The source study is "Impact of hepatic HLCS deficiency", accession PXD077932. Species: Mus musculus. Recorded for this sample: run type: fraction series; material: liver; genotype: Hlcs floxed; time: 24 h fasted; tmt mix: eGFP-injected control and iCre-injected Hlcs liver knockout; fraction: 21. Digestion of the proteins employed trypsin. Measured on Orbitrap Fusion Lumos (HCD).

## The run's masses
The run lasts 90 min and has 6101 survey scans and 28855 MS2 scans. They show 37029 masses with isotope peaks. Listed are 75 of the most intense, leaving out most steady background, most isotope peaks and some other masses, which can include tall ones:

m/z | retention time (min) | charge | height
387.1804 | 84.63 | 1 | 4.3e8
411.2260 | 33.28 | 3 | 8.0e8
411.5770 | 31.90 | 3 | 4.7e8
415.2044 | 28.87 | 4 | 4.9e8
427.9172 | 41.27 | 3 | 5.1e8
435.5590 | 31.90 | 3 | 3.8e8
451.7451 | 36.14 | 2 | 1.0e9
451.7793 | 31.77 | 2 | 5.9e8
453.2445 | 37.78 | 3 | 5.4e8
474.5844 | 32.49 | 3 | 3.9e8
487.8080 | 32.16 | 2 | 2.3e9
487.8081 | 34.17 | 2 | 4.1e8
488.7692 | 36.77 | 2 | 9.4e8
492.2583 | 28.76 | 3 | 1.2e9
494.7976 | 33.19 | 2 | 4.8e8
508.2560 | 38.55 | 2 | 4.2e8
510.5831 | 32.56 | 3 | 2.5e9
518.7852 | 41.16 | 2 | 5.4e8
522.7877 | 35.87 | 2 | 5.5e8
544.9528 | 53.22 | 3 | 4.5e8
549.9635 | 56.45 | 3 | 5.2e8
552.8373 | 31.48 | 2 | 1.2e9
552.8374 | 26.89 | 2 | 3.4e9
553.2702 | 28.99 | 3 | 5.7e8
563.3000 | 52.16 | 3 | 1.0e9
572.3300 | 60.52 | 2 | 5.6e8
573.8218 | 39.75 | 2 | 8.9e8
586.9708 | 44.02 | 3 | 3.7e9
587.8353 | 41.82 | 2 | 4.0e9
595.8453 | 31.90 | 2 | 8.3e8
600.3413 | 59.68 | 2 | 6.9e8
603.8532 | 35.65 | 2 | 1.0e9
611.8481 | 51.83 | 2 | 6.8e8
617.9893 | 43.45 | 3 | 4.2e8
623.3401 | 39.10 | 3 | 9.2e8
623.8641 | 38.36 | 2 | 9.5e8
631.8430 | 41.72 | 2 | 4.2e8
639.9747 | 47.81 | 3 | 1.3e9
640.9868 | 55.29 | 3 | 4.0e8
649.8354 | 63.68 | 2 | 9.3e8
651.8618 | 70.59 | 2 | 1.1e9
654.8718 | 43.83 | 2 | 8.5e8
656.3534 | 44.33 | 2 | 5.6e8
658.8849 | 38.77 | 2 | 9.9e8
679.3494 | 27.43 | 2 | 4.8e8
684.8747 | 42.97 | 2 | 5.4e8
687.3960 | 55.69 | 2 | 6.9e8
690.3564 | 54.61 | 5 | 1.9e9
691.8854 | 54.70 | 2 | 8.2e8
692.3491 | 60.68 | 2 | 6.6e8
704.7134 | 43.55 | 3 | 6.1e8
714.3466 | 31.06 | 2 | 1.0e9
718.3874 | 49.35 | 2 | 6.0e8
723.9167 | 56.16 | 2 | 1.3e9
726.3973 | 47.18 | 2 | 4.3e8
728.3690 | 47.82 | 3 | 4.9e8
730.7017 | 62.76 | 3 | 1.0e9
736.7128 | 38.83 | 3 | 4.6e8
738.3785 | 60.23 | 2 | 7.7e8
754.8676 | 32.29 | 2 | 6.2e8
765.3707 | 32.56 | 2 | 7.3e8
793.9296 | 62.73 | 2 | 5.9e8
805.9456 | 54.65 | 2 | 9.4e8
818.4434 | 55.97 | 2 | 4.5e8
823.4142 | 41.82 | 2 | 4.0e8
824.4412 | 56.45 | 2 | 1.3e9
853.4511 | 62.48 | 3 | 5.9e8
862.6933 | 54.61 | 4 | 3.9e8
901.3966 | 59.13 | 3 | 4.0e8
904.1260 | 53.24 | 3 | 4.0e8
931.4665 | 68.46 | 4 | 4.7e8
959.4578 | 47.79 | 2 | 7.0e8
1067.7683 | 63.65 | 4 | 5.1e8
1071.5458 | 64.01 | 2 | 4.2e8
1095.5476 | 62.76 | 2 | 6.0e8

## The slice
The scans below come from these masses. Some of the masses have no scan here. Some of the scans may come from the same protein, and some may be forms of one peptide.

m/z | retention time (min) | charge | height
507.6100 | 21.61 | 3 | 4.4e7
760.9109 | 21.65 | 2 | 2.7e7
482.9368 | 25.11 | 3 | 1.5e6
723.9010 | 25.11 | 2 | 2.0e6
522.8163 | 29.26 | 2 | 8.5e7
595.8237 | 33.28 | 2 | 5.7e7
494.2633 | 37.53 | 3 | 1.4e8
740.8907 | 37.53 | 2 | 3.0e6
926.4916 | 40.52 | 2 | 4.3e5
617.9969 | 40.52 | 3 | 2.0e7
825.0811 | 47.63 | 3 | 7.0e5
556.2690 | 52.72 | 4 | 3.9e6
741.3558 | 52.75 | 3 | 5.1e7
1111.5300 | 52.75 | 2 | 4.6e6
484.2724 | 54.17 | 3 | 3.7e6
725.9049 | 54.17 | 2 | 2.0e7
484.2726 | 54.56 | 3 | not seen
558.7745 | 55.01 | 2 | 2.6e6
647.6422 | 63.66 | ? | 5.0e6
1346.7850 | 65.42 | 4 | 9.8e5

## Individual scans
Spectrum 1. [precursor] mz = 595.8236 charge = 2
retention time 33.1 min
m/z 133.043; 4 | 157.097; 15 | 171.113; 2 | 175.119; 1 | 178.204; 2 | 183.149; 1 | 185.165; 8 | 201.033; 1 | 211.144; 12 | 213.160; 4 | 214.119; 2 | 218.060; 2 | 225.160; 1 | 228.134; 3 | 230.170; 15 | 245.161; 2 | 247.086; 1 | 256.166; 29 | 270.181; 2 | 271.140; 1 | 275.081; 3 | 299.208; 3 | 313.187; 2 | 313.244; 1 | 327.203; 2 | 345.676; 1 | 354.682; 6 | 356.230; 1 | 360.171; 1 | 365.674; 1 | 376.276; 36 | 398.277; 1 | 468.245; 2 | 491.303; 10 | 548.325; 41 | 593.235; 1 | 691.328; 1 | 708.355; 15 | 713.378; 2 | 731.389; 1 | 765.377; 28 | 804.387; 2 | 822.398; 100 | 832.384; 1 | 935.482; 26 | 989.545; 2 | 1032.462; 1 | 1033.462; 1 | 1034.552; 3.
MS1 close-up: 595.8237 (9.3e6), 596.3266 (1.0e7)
Peak annotations:
mz,ion
822.398,y6+
548.325,y3+
376.276,y1+
256.166,b3+
765.377,y5+
935.482,y7+
230.170,whole tag
708.355,y4+
157.097,b2+
491.303,y2+
185.165,internal VL-CO
213.160,internal VL
133.043,imm. C(cam)
1034.552,y8+
228.134,internal LGG
275.081,internal GGC[Carbamidomethyl]
218.060,internal GC[Carbamidomethyl]
327.203,internal VLGG
171.113,internal LG
468.245,y7++
270.181,internal VLG
804.387,y6-H2O+
691.328,y4-NH3+
Best match: GVVLGGC[Carbamidomethyl]GDK[TMT6plex]
Assignment confidence: very strong, 99%
From: 4-aminobutyrate aminotransferase, mitochondrial (Abat, P61922)

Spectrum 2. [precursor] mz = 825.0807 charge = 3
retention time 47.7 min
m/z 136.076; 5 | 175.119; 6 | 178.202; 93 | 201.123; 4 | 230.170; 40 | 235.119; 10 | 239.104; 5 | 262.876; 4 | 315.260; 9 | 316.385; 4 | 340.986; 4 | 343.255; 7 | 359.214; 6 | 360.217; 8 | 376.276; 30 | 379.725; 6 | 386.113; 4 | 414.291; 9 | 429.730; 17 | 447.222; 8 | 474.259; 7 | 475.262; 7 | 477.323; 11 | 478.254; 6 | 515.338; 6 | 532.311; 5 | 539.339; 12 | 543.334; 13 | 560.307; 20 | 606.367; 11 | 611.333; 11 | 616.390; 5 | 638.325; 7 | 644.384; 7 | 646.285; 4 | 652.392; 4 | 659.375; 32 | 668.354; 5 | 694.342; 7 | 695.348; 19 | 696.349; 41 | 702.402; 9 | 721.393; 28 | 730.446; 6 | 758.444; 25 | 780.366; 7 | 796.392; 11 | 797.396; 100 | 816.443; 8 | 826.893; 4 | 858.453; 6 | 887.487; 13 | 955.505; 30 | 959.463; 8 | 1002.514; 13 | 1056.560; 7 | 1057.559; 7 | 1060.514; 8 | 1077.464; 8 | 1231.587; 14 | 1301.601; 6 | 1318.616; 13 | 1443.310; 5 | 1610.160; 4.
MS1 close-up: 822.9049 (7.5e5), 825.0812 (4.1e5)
Peak annotations:
mz,ion
230.170,whole tag
659.375,b4+
376.276,y1+
955.505,y6+
721.393,y4+
758.444,b5+
560.307,b3+
429.730,y5++
1231.587,b9+
1318.616,b10+
1002.514,b7+
887.487,b6+
606.367,y3+
477.323,y2+
447.222,b2+
1057.559,y7+ M+1
1056.560,y7+
1301.601,b10-NH3+
730.446,a5+
858.453,y5+
478.254,y6++
532.311,a3+
Best match: [TMT6plex]-GC[Carbamidomethyl]LVVEDNDSVTPHDETK[TMT6plex]
Assignment confidence: very strong, 99%
From: Pseudouridylate synthase 7 homolog (Pus7, Q91VU7)

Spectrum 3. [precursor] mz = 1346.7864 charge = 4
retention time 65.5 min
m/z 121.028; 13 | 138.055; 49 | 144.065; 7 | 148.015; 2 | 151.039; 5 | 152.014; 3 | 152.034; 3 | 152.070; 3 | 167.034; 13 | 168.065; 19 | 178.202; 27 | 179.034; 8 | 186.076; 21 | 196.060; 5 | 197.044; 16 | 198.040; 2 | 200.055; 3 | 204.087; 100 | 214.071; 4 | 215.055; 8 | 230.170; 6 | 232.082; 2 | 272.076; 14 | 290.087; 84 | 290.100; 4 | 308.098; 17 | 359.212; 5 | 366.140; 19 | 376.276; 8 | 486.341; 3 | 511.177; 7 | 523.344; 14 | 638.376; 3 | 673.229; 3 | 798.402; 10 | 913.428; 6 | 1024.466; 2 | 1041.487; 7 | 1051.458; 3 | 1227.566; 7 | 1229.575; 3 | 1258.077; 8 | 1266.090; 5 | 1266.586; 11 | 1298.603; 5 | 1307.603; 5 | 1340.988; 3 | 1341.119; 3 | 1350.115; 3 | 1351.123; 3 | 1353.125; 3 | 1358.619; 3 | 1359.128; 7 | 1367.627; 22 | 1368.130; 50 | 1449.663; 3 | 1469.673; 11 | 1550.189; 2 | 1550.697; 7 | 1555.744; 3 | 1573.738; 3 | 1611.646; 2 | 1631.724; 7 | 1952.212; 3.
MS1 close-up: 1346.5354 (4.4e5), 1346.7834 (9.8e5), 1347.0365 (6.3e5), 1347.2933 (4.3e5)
Peak annotations:
mz,ion
204.087,HexNAc oxonium
290.087,NeuGc-H2O oxonium
1368.130,Y1++ M+1
138.055,HexNAc fragment oxonium
1367.627,Y1++
186.076,HexNAc-H2O oxonium
366.140,HexHexNAc oxonium
168.065,HexNAc-2H2O oxonium
308.098,NeuGc oxonium
523.344,y2+
1266.586,Y0++ M+1
798.402,y4+
376.276,y1+
1041.487,y6+
1227.566,y7+
144.065,HexNAc fragment oxonium
1550.697,Y3++ M+1
913.428,y5+
230.170,whole tag
1266.090,Y0++
1298.603,y8+
359.212,b1+
1555.744,y11+
638.376,y3+
1550.189,Y3++
1024.466,y6-NH3+
Best match: [TMT6plex]-EGNC[Carbamidomethyl]SAQSGLAWQDC[Carbamidomethyl]DFK[TMT6plex], glycosylated (about 2852 Da of glycan, composition uncertain), taking the precursor as the M+1 isotope peak
Assignment confidence: strong, 90%
From: Kininogen-1 (Kng1, O08677)

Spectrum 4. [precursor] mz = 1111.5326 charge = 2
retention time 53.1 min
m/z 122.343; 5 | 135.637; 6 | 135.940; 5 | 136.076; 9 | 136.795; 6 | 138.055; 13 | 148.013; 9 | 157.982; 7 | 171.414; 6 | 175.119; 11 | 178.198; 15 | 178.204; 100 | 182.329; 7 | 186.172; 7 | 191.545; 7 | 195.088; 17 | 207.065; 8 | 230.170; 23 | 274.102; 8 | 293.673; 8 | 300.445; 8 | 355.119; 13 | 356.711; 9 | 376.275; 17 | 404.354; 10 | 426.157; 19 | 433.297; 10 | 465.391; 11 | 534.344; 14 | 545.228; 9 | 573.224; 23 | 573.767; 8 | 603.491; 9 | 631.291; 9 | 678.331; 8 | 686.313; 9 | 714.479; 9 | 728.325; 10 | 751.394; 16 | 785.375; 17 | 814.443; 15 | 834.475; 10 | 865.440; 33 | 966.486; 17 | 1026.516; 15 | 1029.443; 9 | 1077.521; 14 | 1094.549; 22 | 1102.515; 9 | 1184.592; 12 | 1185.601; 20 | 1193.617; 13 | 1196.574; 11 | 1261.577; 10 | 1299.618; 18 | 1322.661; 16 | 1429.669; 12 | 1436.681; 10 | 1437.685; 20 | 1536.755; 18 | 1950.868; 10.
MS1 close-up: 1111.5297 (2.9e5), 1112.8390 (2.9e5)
Peak annotations:
mz,ion
865.440,y7+
573.224,b5+
230.170,whole tag
1094.549,y9+
1437.685,y12+
426.157,b4+
1536.755,y13+
966.486,y8+
376.275,y1+
195.088,b2+
785.375,b7+
751.394,y5+
1322.661,y11+
534.344,y3+
1077.521,y9-NH3+
1193.617,y10+
355.119,b3+
433.297,y2+
545.228,a5+
1102.515,p-H2O++
1029.443,b9+
686.313,b6+
Best match: HGC[Carbamidomethyl]AFLVDEVQTGGGC[Carbamidomethyl]TGK[TMT6plex]
Assignment confidence: very strong, 99%
From: 4-aminobutyrate aminotransferase, mitochondrial (Abat, P61922)

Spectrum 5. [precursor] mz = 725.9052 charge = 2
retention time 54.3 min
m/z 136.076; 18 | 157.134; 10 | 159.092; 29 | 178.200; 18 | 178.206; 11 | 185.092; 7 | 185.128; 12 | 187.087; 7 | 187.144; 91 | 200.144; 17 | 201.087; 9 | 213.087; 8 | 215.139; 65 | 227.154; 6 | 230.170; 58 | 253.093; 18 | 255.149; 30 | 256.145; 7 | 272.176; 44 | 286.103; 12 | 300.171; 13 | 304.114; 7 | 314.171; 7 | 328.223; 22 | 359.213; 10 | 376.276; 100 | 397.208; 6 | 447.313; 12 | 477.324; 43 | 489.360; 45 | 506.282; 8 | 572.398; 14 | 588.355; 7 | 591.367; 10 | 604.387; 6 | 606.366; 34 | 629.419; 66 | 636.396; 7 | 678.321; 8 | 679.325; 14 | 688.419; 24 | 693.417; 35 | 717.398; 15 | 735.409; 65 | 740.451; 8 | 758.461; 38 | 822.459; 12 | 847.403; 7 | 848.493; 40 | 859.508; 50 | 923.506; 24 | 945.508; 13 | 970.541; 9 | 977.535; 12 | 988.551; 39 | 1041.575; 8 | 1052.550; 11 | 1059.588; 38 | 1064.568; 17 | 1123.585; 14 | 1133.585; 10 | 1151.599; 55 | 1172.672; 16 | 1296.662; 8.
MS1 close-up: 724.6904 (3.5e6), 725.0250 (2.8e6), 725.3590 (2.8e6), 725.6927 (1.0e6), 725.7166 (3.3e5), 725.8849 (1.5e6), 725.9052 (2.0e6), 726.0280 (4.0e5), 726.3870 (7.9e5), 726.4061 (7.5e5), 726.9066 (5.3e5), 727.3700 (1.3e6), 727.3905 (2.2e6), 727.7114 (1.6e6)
Peak annotations:
mz,ion
376.276,y1+
187.144,a2+
629.419,y4-CH4SO+
215.139,b2+
230.170,whole tag
859.508,y6-CH4SO+
489.360,y2+
988.551,y7-CH4SO+
1059.588,y8-CH4SO+
758.461,y5-CH4SO+
693.417,y4+
923.506,y6+
328.223,b3+
1172.672,y9-CH4SO+
717.398,p-NH3++
572.398,y3-CH4SO+
1123.585,y8+
822.459,y5+
1052.550,y7+
314.171,internal LAE
636.396,y3+
Best match: TILAETEGM[Oxidation]LK[TMT6plex]
Assignment confidence: very strong, 99%
From: Ribosome-binding protein 1 (Rrbp1, Q99PL5)

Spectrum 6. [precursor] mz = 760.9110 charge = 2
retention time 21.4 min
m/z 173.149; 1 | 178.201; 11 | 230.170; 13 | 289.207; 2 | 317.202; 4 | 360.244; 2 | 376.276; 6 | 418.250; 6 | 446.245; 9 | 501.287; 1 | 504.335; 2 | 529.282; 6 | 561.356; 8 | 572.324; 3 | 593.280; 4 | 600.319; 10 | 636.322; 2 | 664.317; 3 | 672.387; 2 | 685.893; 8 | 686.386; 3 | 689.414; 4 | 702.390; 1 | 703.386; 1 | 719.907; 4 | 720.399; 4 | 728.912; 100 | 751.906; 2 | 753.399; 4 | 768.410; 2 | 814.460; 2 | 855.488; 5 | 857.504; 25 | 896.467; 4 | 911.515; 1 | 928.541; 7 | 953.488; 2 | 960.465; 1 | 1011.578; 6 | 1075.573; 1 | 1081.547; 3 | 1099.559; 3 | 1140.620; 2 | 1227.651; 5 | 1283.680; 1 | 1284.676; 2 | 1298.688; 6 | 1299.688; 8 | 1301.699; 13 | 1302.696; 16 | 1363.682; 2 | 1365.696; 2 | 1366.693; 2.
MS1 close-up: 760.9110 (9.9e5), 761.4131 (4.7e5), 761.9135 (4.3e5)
Peak annotations:
mz,ion
728.912,p-CH4SO++
857.504,y6+
230.170,whole tag
600.319,b4-CH4SO+
446.245,b2+
561.356,y3+
928.541,y7+
376.276,y1+
1011.578,y8-CH4SO+
418.250,a2+
529.282,b3-CH4SO+
689.414,y4+
896.467,b7-CH4SO+
317.202,b1+
593.280,b3+
664.317,b4+
1081.547,b9-CH4SO+
1140.620,y9-CH4SO+
768.410,b6-CH4SO+
636.322,a4+
289.207,a1+
672.387,y4-NH3+
953.488,b8-CH4SO+
504.335,y2+
751.906,p-H2O++
960.465,b7+
911.515,y7-NH3+
1075.573,y8+
Best match: [TMT6plex]-SEM[Oxidation]APAQGQK[TMT6plex]
Assignment confidence: very strong, 99%
From: Ribosome-binding protein 1 (Rrbp1, Q99PL5)

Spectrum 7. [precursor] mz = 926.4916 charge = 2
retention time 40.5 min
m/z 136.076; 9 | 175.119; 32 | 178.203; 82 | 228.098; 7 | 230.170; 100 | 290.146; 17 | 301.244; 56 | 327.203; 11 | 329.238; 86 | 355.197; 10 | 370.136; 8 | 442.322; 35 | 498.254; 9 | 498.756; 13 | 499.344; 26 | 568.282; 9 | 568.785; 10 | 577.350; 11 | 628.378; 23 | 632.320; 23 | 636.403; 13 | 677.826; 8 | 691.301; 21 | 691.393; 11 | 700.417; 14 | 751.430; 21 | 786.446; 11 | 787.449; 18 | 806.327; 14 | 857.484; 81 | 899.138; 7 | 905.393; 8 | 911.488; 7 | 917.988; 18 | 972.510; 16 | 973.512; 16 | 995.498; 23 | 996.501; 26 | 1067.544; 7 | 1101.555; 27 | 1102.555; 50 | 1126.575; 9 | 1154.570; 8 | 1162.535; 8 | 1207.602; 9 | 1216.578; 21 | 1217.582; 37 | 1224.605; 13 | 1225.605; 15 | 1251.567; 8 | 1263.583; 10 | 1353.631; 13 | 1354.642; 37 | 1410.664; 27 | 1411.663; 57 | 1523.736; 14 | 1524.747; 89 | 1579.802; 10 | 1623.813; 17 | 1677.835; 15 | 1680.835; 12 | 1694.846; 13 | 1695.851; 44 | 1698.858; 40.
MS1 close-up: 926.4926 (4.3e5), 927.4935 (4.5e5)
Peak annotations:
mz,ion
230.170,whole tag
329.238,b1+
857.484,y9+
301.244,a1+
442.322,b2+
175.119,y1+
1101.555,y11+
1410.664,y14+
996.501,b7+ M+1
499.344,b3+
995.498,b7+
628.378,y6+
751.430,b5+
1216.578,y12+
973.512,y10+ M+1
972.510,y10+
1225.605,b10+ M+1
1523.736,y15+
636.403,b4+
1224.605,b10+
1353.631,y13+
786.446,y8+
355.197,internal PTGV
568.785,b9-H2O++ M+1
568.282,b9-H2O++
Best match: [TMT6plex]-VIGHDEDASAPTGVVR
Assignment confidence: very strong, 99%
From: Immunity-related GTPase family M protein 1 (Irgm1, Q60766)

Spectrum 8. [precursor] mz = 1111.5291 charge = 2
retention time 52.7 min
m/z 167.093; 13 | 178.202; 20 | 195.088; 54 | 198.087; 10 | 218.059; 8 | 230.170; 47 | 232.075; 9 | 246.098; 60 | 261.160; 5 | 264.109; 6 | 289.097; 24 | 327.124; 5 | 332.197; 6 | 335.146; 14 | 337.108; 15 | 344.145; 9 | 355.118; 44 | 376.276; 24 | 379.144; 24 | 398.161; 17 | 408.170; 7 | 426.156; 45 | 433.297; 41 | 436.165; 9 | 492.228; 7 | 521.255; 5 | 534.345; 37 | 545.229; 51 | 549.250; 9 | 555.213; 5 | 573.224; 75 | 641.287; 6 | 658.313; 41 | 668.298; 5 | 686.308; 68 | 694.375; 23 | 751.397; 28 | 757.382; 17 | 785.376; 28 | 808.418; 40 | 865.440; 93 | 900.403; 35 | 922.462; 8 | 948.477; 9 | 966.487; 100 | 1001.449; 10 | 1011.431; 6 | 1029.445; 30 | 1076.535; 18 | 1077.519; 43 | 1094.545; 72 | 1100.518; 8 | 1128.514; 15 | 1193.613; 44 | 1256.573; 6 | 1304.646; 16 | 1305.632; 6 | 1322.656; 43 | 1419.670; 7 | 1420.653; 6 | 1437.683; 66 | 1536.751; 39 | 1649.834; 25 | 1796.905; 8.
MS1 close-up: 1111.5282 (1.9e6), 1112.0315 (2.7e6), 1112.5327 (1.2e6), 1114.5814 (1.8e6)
Same precursor as scan 4 and at about the same time. Shared peaks include scan 4's y5+, y7+, y8+, y9+, y10+, y11+, y12+ and y13+.
Peak annotations:
mz,ion
966.487,y8+
865.440,y7+
573.224,b5+
1094.545,y9+
686.308,b6+
1437.683,y12+
195.088,b2+
545.229,a5+
230.170,whole tag
426.156,b4+
1193.613,y10+
355.118,b3+
1322.656,y11+
1077.519,y9-NH3+
433.297,y2+
658.313,a6+
808.418,y6+
1536.751,y13+
534.345,y3+
900.403,b8+
1029.445,b9+
785.376,b7+
751.397,y5+
1649.834,y14+
376.276,y1+
379.144,internal C[Carbamidomethyl]AF
289.097,internal GC[Carbamidomethyl]A
694.375,y4+
1076.535,y9-H2O+
757.382,a7+
398.161,a4+
1304.646,y11-H2O+
337.108,b3-H2O+
1128.514,b10+
167.093,a2+
1001.449,a9+
436.165,internal GC[Carbamidomethyl]AF
948.477,y8-H2O+
232.075,internal C[Carbamidomethyl]A
344.145,internal VDE
218.059,internal GC[Carbamidomethyl]
1100.518,a10+
1796.905,y15+
492.228,internal C[Carbamidomethyl]AFL
1419.670,y12-H2O+
1256.573,b11+
1305.632,y11-NH3+
332.197,internal AFL
1420.653,y12-NH3+
1011.431,b9-H2O+
327.124,a3+
555.213,b5-H2O+
668.298,b6-H2O+
261.160,internal FL
Best match: HGC[Carbamidomethyl]AFLVDEVQTGGGC[Carbamidomethyl]TGK[TMT6plex]
Assignment confidence: very strong, 98%
From: 4-aminobutyrate aminotransferase, mitochondrial (Abat, P61922)

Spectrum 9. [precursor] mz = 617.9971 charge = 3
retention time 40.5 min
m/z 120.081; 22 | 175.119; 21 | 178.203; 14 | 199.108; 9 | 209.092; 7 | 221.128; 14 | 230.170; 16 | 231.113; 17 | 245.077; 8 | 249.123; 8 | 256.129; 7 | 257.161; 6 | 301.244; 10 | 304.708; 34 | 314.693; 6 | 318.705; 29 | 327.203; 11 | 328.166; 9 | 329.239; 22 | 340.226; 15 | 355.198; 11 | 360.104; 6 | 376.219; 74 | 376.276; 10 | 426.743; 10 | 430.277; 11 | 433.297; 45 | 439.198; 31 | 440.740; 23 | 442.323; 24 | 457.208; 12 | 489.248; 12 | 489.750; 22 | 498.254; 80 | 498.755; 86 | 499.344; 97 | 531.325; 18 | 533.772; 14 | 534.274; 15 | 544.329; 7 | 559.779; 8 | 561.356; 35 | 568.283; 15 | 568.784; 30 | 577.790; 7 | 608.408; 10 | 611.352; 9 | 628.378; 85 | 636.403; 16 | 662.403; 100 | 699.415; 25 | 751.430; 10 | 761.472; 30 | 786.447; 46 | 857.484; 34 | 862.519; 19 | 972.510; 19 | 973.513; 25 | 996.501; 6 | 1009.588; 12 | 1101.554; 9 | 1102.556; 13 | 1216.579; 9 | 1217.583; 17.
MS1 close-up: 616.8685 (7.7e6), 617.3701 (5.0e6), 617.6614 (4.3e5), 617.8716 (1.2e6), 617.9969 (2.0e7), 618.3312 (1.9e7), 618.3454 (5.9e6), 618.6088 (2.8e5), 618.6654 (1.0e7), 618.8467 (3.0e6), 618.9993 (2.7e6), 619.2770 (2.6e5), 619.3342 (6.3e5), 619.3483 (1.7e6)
Same neutral mass as scan 7, at another charge and at about the same time. Shared peaks include scan 7's b5+, y1+, y6+, y8+, y9+, y10+, y11+ and y12+.
Peak annotations:
mz,ion
499.344,b3+
498.755,b7++ M+1
628.378,y6+
498.254,b7++
376.219,b5++
786.447,y8+
857.484,y9+
318.705,b4++
699.415,y7+
442.323,b2+
440.740,b6++
329.239,b1+
175.119,y1+
972.510,y10+
531.325,y5+
636.403,b4+
230.170,whole tag
534.274,b8++ M+1
568.283,b9-H2O++
533.772,b8++
489.248,b7-H2O++
430.277,y4+
355.198,internal PTGV
608.408,a4+
751.430,b5+
301.244,a1+
611.352,y6-NH3+
1101.554,y11+
1216.579,y12+
199.108,internal PT
245.077,internal DE
256.129,internal SAP
314.693,y6++
360.104,internal DED
257.161,y2-NH3+
Best match: [TMT6plex]-VIGHDEDASAPTGVVR
Assignment confidence: very strong, 99%
From: Immunity-related GTPase family M protein 1 (Irgm1, Q60766)

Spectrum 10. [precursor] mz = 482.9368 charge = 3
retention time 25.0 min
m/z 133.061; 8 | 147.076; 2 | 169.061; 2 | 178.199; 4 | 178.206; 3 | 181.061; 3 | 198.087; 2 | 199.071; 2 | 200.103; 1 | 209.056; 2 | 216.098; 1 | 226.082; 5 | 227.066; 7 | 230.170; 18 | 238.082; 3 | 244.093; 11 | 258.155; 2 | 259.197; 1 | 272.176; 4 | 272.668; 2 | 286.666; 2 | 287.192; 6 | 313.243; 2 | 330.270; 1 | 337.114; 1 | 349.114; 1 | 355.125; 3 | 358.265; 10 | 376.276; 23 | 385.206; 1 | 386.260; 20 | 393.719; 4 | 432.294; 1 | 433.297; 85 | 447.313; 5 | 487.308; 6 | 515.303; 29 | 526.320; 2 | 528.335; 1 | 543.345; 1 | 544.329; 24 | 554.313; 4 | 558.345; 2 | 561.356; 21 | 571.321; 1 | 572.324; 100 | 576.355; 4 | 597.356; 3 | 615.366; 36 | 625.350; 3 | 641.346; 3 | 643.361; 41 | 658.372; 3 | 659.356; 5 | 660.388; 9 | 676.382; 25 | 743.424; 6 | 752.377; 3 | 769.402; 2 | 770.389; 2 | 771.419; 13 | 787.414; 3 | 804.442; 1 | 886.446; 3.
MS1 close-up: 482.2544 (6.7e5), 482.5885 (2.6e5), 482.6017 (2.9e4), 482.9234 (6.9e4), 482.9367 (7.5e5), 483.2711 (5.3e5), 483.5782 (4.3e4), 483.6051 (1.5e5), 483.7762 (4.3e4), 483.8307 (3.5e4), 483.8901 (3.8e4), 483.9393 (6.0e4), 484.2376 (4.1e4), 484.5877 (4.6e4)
Peak annotations:
mz,ion
572.324,b4+
433.297,y2+
643.361,b5+
615.366,a5+
515.303,b3+
676.382,y4+
544.329,y3-NH3+
376.276,y1+
561.356,y3+
386.260,b2+
230.170,whole tag
771.419,b6+
244.093,internal QN[Deamidated]
358.265,a2+
743.424,a6+
287.192,b1+
487.308,a3+
659.356,y4-NH3+
554.313,b4-H2O+
787.414,y5-NH3+
625.350,b5-H2O+
658.372,y4-H2O+
886.446,b7+
272.668,y3-NH3++
216.098,internal QN[Deamidated]-CO
259.197,a1+
200.103,internal AQ
543.345,y3-H2O+
804.442,y5+
Best match: [TMT6plex]-GVEGAQN[Deamidated]QGK[TMT6plex]
Assignment confidence: very strong, 99%
From: Ribosome-binding protein 1 (Rrbp1, Q99PL5)

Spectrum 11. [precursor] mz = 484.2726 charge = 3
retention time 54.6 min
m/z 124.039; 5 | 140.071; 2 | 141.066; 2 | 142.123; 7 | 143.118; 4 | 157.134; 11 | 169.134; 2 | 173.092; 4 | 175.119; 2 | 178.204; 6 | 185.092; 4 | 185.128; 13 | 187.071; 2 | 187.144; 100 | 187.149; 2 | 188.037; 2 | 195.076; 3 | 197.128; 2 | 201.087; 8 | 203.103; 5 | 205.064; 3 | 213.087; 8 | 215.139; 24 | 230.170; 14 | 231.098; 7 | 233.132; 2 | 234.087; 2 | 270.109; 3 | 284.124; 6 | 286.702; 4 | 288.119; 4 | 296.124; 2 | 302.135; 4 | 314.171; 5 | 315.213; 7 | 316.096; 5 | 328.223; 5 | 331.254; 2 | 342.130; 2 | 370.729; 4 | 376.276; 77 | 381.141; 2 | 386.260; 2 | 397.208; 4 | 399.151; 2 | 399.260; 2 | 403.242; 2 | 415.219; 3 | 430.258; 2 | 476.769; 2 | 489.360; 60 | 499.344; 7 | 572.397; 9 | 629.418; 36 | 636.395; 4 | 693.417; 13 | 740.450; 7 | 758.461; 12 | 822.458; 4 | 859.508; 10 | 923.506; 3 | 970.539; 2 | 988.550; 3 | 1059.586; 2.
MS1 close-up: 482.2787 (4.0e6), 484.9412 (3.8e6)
The same neutral mass as scan 5, in a different charge state and at about the same time. Shared peaks include that scan's b2+, b3+, y1+, y2+, y3+, y4+, y5+ and y6+.
Peak annotations:
mz,ion
187.144,a2+
376.276,y1+
489.360,y2+
629.418,y4-CH4SO+
215.139,b2+
230.170,whole tag
185.128,internal LA
693.417,y4+
758.461,y5-CH4SO+
157.134,internal LA-CO
859.508,y6-CH4SO+
572.397,y3-CH4SO+
201.087,internal AE
213.087,internal ET-H2O
231.098,internal ET
284.124,internal AET-H2O
328.223,b3+
203.103,internal ET-CO
314.171,internal LAE
636.395,y3+
173.092,internal AE-CO
822.458,y5+
288.119,internal TEG
302.135,internal AET
205.064,internal GM[Oxidation]
923.506,y6+
270.109,internal TEG-H2O
988.550,y7-CH4SO+
415.219,internal LAET
187.071,internal EG
399.260,b4+
197.128,b2-H2O+
1059.586,y8-CH4SO+
Best match: TILAETEGM[Oxidation]LK[TMT6plex]
Assignment confidence: very strong, 99%
From: Ribosome-binding protein 1 (Rrbp1, Q99PL5)

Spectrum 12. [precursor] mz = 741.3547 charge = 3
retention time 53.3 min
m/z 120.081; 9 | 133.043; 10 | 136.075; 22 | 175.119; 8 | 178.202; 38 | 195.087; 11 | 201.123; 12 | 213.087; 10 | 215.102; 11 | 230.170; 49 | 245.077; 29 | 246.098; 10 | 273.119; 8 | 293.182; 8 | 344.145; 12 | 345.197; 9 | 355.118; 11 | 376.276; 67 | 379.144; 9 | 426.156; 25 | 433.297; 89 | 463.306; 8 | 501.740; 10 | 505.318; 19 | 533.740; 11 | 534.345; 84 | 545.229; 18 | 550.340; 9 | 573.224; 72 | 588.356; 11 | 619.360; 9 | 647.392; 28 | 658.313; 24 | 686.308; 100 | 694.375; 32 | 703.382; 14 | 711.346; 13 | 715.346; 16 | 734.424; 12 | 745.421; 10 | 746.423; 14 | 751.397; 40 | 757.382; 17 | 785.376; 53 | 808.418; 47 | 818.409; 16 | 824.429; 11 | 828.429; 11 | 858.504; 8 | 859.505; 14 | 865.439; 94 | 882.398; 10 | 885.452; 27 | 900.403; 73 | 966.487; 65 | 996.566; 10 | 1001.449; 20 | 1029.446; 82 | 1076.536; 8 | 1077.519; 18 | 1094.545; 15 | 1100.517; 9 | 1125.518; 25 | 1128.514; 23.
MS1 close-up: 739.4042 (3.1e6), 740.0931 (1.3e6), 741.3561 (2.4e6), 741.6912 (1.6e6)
Same neutral mass as scan 8, at another charge. The peaks in common include that scan's y2+, y3+, y4+, y5+, y6+, y7+, y8+ and y9+.
Peak annotations:
mz,ion
686.308,b6+
865.439,y7+
433.297,y2+
534.345,y3+
1029.446,b9+
900.403,b8+
573.224,b5+
376.276,y1+
966.487,y8+
785.376,b7+
230.170,whole tag
808.418,y6+
751.397,y5+
694.375,y4+
245.077,internal DE
426.156,b4+
658.313,a6+
1128.514,b10+
1001.449,a9+
1077.519,y9-NH3+
545.229,a5+
757.382,a7+
1094.545,y9+
344.145,internal VDE
195.087,b2+
215.102,internal VD
355.118,b3+
882.398,b8-H2O+
133.043,imm. C(cam)
379.144,internal C[Carbamidomethyl]AF
120.081,imm. F
1100.517,a10+
1076.536,y9-H2O+
273.119,internal TGGG
Best match: HGC[Carbamidomethyl]AFLVDEVQTGGGC[Carbamidomethyl]TGK[TMT6plex]
Assignment confidence: very strong, 99%
From: 4-aminobutyrate aminotransferase, mitochondrial (Abat, P61922)

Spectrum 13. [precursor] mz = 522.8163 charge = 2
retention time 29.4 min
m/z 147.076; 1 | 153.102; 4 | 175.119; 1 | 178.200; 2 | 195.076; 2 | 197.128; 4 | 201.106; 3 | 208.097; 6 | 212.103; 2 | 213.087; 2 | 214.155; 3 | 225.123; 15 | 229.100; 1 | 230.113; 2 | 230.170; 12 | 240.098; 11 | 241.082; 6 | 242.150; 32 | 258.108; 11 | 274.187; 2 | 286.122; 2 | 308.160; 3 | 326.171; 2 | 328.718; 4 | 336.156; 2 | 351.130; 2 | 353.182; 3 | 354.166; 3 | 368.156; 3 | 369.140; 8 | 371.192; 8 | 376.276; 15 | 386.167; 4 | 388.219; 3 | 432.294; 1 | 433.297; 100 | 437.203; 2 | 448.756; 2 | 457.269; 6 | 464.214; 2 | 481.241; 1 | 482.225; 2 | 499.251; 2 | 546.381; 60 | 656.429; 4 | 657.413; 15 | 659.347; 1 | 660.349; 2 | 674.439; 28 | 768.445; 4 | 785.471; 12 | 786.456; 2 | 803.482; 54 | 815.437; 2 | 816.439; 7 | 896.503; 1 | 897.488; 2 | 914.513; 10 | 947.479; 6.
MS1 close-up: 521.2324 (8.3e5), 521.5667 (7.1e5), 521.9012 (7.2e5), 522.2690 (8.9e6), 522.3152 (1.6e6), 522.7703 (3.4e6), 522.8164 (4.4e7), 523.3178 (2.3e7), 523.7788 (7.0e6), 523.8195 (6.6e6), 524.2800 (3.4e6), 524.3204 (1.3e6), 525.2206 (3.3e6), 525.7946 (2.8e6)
Peak annotations:
mz,ion
433.297,y2+
546.381,y3+
803.482,y5+
242.150,b2+
674.439,y4+
376.276,y1+
657.413,y4-NH3+
225.123,b2-NH3+
785.471,y5-H2O+
230.170,whole tag
240.098,internal QE-H2O
258.108,internal QE
914.513,y6-NH3+
371.192,b3+
457.269,y6-H2O++
386.167,internal QEQ
656.429,y4-H2O+
214.155,a2+
354.166,b3-NH3+
353.182,b3-H2O+
368.156,internal QEQ-H2O
230.113,internal QE-CO
482.225,b4-NH3+
786.456,y5-NH3+
499.251,b4+
481.241,b4-H2O+
Best match: LQEQLGK[TMT6plex]
Assignment confidence: very strong, 99%
From: Ribosome-binding protein 1 (Rrbp1, Q99PL5)

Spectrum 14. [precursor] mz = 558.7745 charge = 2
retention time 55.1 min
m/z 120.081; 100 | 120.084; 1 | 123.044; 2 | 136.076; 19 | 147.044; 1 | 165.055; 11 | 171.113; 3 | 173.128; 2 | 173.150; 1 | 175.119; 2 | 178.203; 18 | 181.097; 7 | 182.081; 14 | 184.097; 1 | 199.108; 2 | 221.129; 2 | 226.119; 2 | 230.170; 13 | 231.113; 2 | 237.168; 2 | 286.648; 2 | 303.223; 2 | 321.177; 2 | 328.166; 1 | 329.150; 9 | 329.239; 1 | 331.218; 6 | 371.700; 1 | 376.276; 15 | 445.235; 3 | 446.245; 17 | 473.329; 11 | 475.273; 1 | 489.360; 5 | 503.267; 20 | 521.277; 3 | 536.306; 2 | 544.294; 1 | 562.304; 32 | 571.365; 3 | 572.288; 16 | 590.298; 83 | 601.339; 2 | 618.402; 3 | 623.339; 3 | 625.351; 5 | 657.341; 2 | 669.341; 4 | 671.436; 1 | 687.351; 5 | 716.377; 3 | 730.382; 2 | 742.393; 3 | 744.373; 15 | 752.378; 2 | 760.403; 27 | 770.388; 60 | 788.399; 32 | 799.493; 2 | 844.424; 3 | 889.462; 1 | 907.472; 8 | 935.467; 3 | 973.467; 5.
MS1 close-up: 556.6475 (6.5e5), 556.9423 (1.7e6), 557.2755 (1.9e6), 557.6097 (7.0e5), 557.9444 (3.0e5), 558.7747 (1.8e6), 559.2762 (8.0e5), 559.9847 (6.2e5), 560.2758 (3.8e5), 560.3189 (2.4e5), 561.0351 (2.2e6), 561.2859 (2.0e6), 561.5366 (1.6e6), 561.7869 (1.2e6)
Peak annotations:
mz,ion
120.081,imm. F
590.298,b4+
770.388,b6-H2O+
562.304,a4+
788.399,b6+
760.403,a6+
503.267,b3+
136.076,imm. Y
446.245,b2+
572.288,b4-H2O+
182.081,y1+
230.170,whole tag
329.150,y2+
907.472,a7+
181.097,internal PT-H2O
331.218,b1+
687.351,b5+
669.341,b5-H2O+
935.467,b7+
171.113,internal PT-CO
199.108,internal PT
303.223,a1+
475.273,a3+
Best match: [TMT6plex]-TDGSPTFY
Assignment confidence: very strong, 99%
From: Kininogen-1 (Kng1, O08677)

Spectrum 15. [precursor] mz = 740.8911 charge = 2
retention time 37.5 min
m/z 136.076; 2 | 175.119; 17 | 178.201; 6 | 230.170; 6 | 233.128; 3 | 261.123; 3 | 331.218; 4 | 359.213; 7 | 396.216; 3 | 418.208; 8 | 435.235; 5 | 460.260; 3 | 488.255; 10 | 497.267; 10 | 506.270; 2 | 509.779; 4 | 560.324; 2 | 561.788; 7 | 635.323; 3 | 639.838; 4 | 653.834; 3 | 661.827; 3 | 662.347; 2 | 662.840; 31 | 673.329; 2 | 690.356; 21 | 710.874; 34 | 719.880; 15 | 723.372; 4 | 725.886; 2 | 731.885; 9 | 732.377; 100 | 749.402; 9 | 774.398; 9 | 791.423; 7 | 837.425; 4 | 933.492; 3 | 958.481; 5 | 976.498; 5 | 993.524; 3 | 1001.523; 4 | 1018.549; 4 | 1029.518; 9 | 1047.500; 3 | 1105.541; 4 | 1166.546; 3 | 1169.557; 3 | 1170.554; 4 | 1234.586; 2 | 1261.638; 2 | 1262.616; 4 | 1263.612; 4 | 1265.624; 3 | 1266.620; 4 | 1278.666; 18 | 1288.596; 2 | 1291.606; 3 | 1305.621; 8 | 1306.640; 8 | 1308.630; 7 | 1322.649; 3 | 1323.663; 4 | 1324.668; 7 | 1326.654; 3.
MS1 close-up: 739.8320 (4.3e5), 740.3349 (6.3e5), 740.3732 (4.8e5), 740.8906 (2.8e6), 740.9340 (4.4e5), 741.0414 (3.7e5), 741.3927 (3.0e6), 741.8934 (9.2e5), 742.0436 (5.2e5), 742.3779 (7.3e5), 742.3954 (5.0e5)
Peak annotations:
mz,ion
732.377,p-NH3++
690.356,y6+
175.119,y1+
488.255,b2+
497.267,y8++
774.398,b4-NH3+
731.885,p-H2O++
1029.518,b7-NH3+
418.208,y3-NH3+
561.788,y9++
791.423,b4+
359.213,b1+
230.170,whole tag
958.481,b6-NH3+
976.498,y8-NH3+
435.235,y3+
1105.541,y9-NH3+
331.218,a1+
993.524,y8+
460.260,a2+
635.323,b3+
233.128,internal PY-CO
653.834,b9++
261.123,internal PY
136.076,imm. Y
506.270,y4+
673.329,y6-NH3+
Best match: [TMT6plex]-EEFRPSAPYR
Assignment confidence: very strong, 99%
From: 4-aminobutyrate aminotransferase, mitochondrial (Abat, P61922)

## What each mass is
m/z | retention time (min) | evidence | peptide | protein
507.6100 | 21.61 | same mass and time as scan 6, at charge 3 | [TMT6plex]-SEM[Oxidation]APAQGQK[TMT6plex] | Rrbp1
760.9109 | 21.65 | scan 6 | [TMT6plex]-SEM[Oxidation]APAQGQK[TMT6plex] | Rrbp1
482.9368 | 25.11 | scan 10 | [TMT6plex]-GVEGAQN[Deamidated]QGK[TMT6plex] | Rrbp1
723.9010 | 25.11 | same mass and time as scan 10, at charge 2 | [TMT6plex]-GVEGAQN[Deamidated]QGK[TMT6plex] | Rrbp1
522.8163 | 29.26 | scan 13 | LQEQLGK[TMT6plex] | Rrbp1
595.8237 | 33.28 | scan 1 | GVVLGGC[Carbamidomethyl]GDK[TMT6plex] | Abat
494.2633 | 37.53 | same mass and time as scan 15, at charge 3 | [TMT6plex]-EEFRPSAPYR | Abat
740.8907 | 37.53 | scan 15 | [TMT6plex]-EEFRPSAPYR | Abat
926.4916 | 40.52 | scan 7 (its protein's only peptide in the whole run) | [TMT6plex]-VIGHDEDASAPTGVVR | Irgm1 (rests on one peptide)
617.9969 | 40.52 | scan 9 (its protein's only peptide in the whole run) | [TMT6plex]-VIGHDEDASAPTGVVR | Irgm1 (rests on one peptide)
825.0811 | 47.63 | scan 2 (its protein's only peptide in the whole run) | [TMT6plex]-GC[Carbamidomethyl]LVVEDNDSVTPHDETK[TMT6plex] | Pus7 (rests on one peptide)
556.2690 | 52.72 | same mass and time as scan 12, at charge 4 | HGC[Carbamidomethyl]AFLVDEVQTGGGC[Carbamidomethyl]TGK[TMT6plex] | Abat
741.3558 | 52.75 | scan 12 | HGC[Carbamidomethyl]AFLVDEVQTGGGC[Carbamidomethyl]TGK[TMT6plex] | Abat
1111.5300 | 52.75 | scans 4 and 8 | HGC[Carbamidomethyl]AFLVDEVQTGGGC[Carbamidomethyl]TGK[TMT6plex] | Abat
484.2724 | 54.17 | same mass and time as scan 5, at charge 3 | TILAETEGM[Oxidation]LK[TMT6plex] | Rrbp1
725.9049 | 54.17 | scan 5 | TILAETEGM[Oxidation]LK[TMT6plex] | Rrbp1
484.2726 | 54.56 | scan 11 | TILAETEGM[Oxidation]LK[TMT6plex] | Rrbp1
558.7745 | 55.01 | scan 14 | [TMT6plex]-TDGSPTFY | Kng1
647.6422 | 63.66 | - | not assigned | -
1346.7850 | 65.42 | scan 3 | [TMT6plex]-EGNC[Carbamidomethyl]SAQSGLAWQDC[Carbamidomethyl]DFK[TMT6plex] plus an N-glycan near 2852 Da; its composition is open, taking the precursor as the M+1 isotope peak | Kng1

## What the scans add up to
- Scans 1, 4, 8, 12 and 15: 3 peptides of 4-aminobutyrate aminotransferase, mitochondrial (Abat, P61922). These scans cover residues 319-337, 368-377 and 461-470 of its 500 residues.
- Scans 3 and 14: 2 peptides of Kininogen-1 (Kng1, O08677). These scans cover residues 65-72 and 80-97 of its 661 residues.
- Scans 5, 6, 10, 11 and 13: 4 peptides of Ribosome-binding protein 1 (Rrbp1, Q99PL5). These scans cover residues 381-390, 803-812, 1332-1342 and 1586-1592 of its 1605 residues.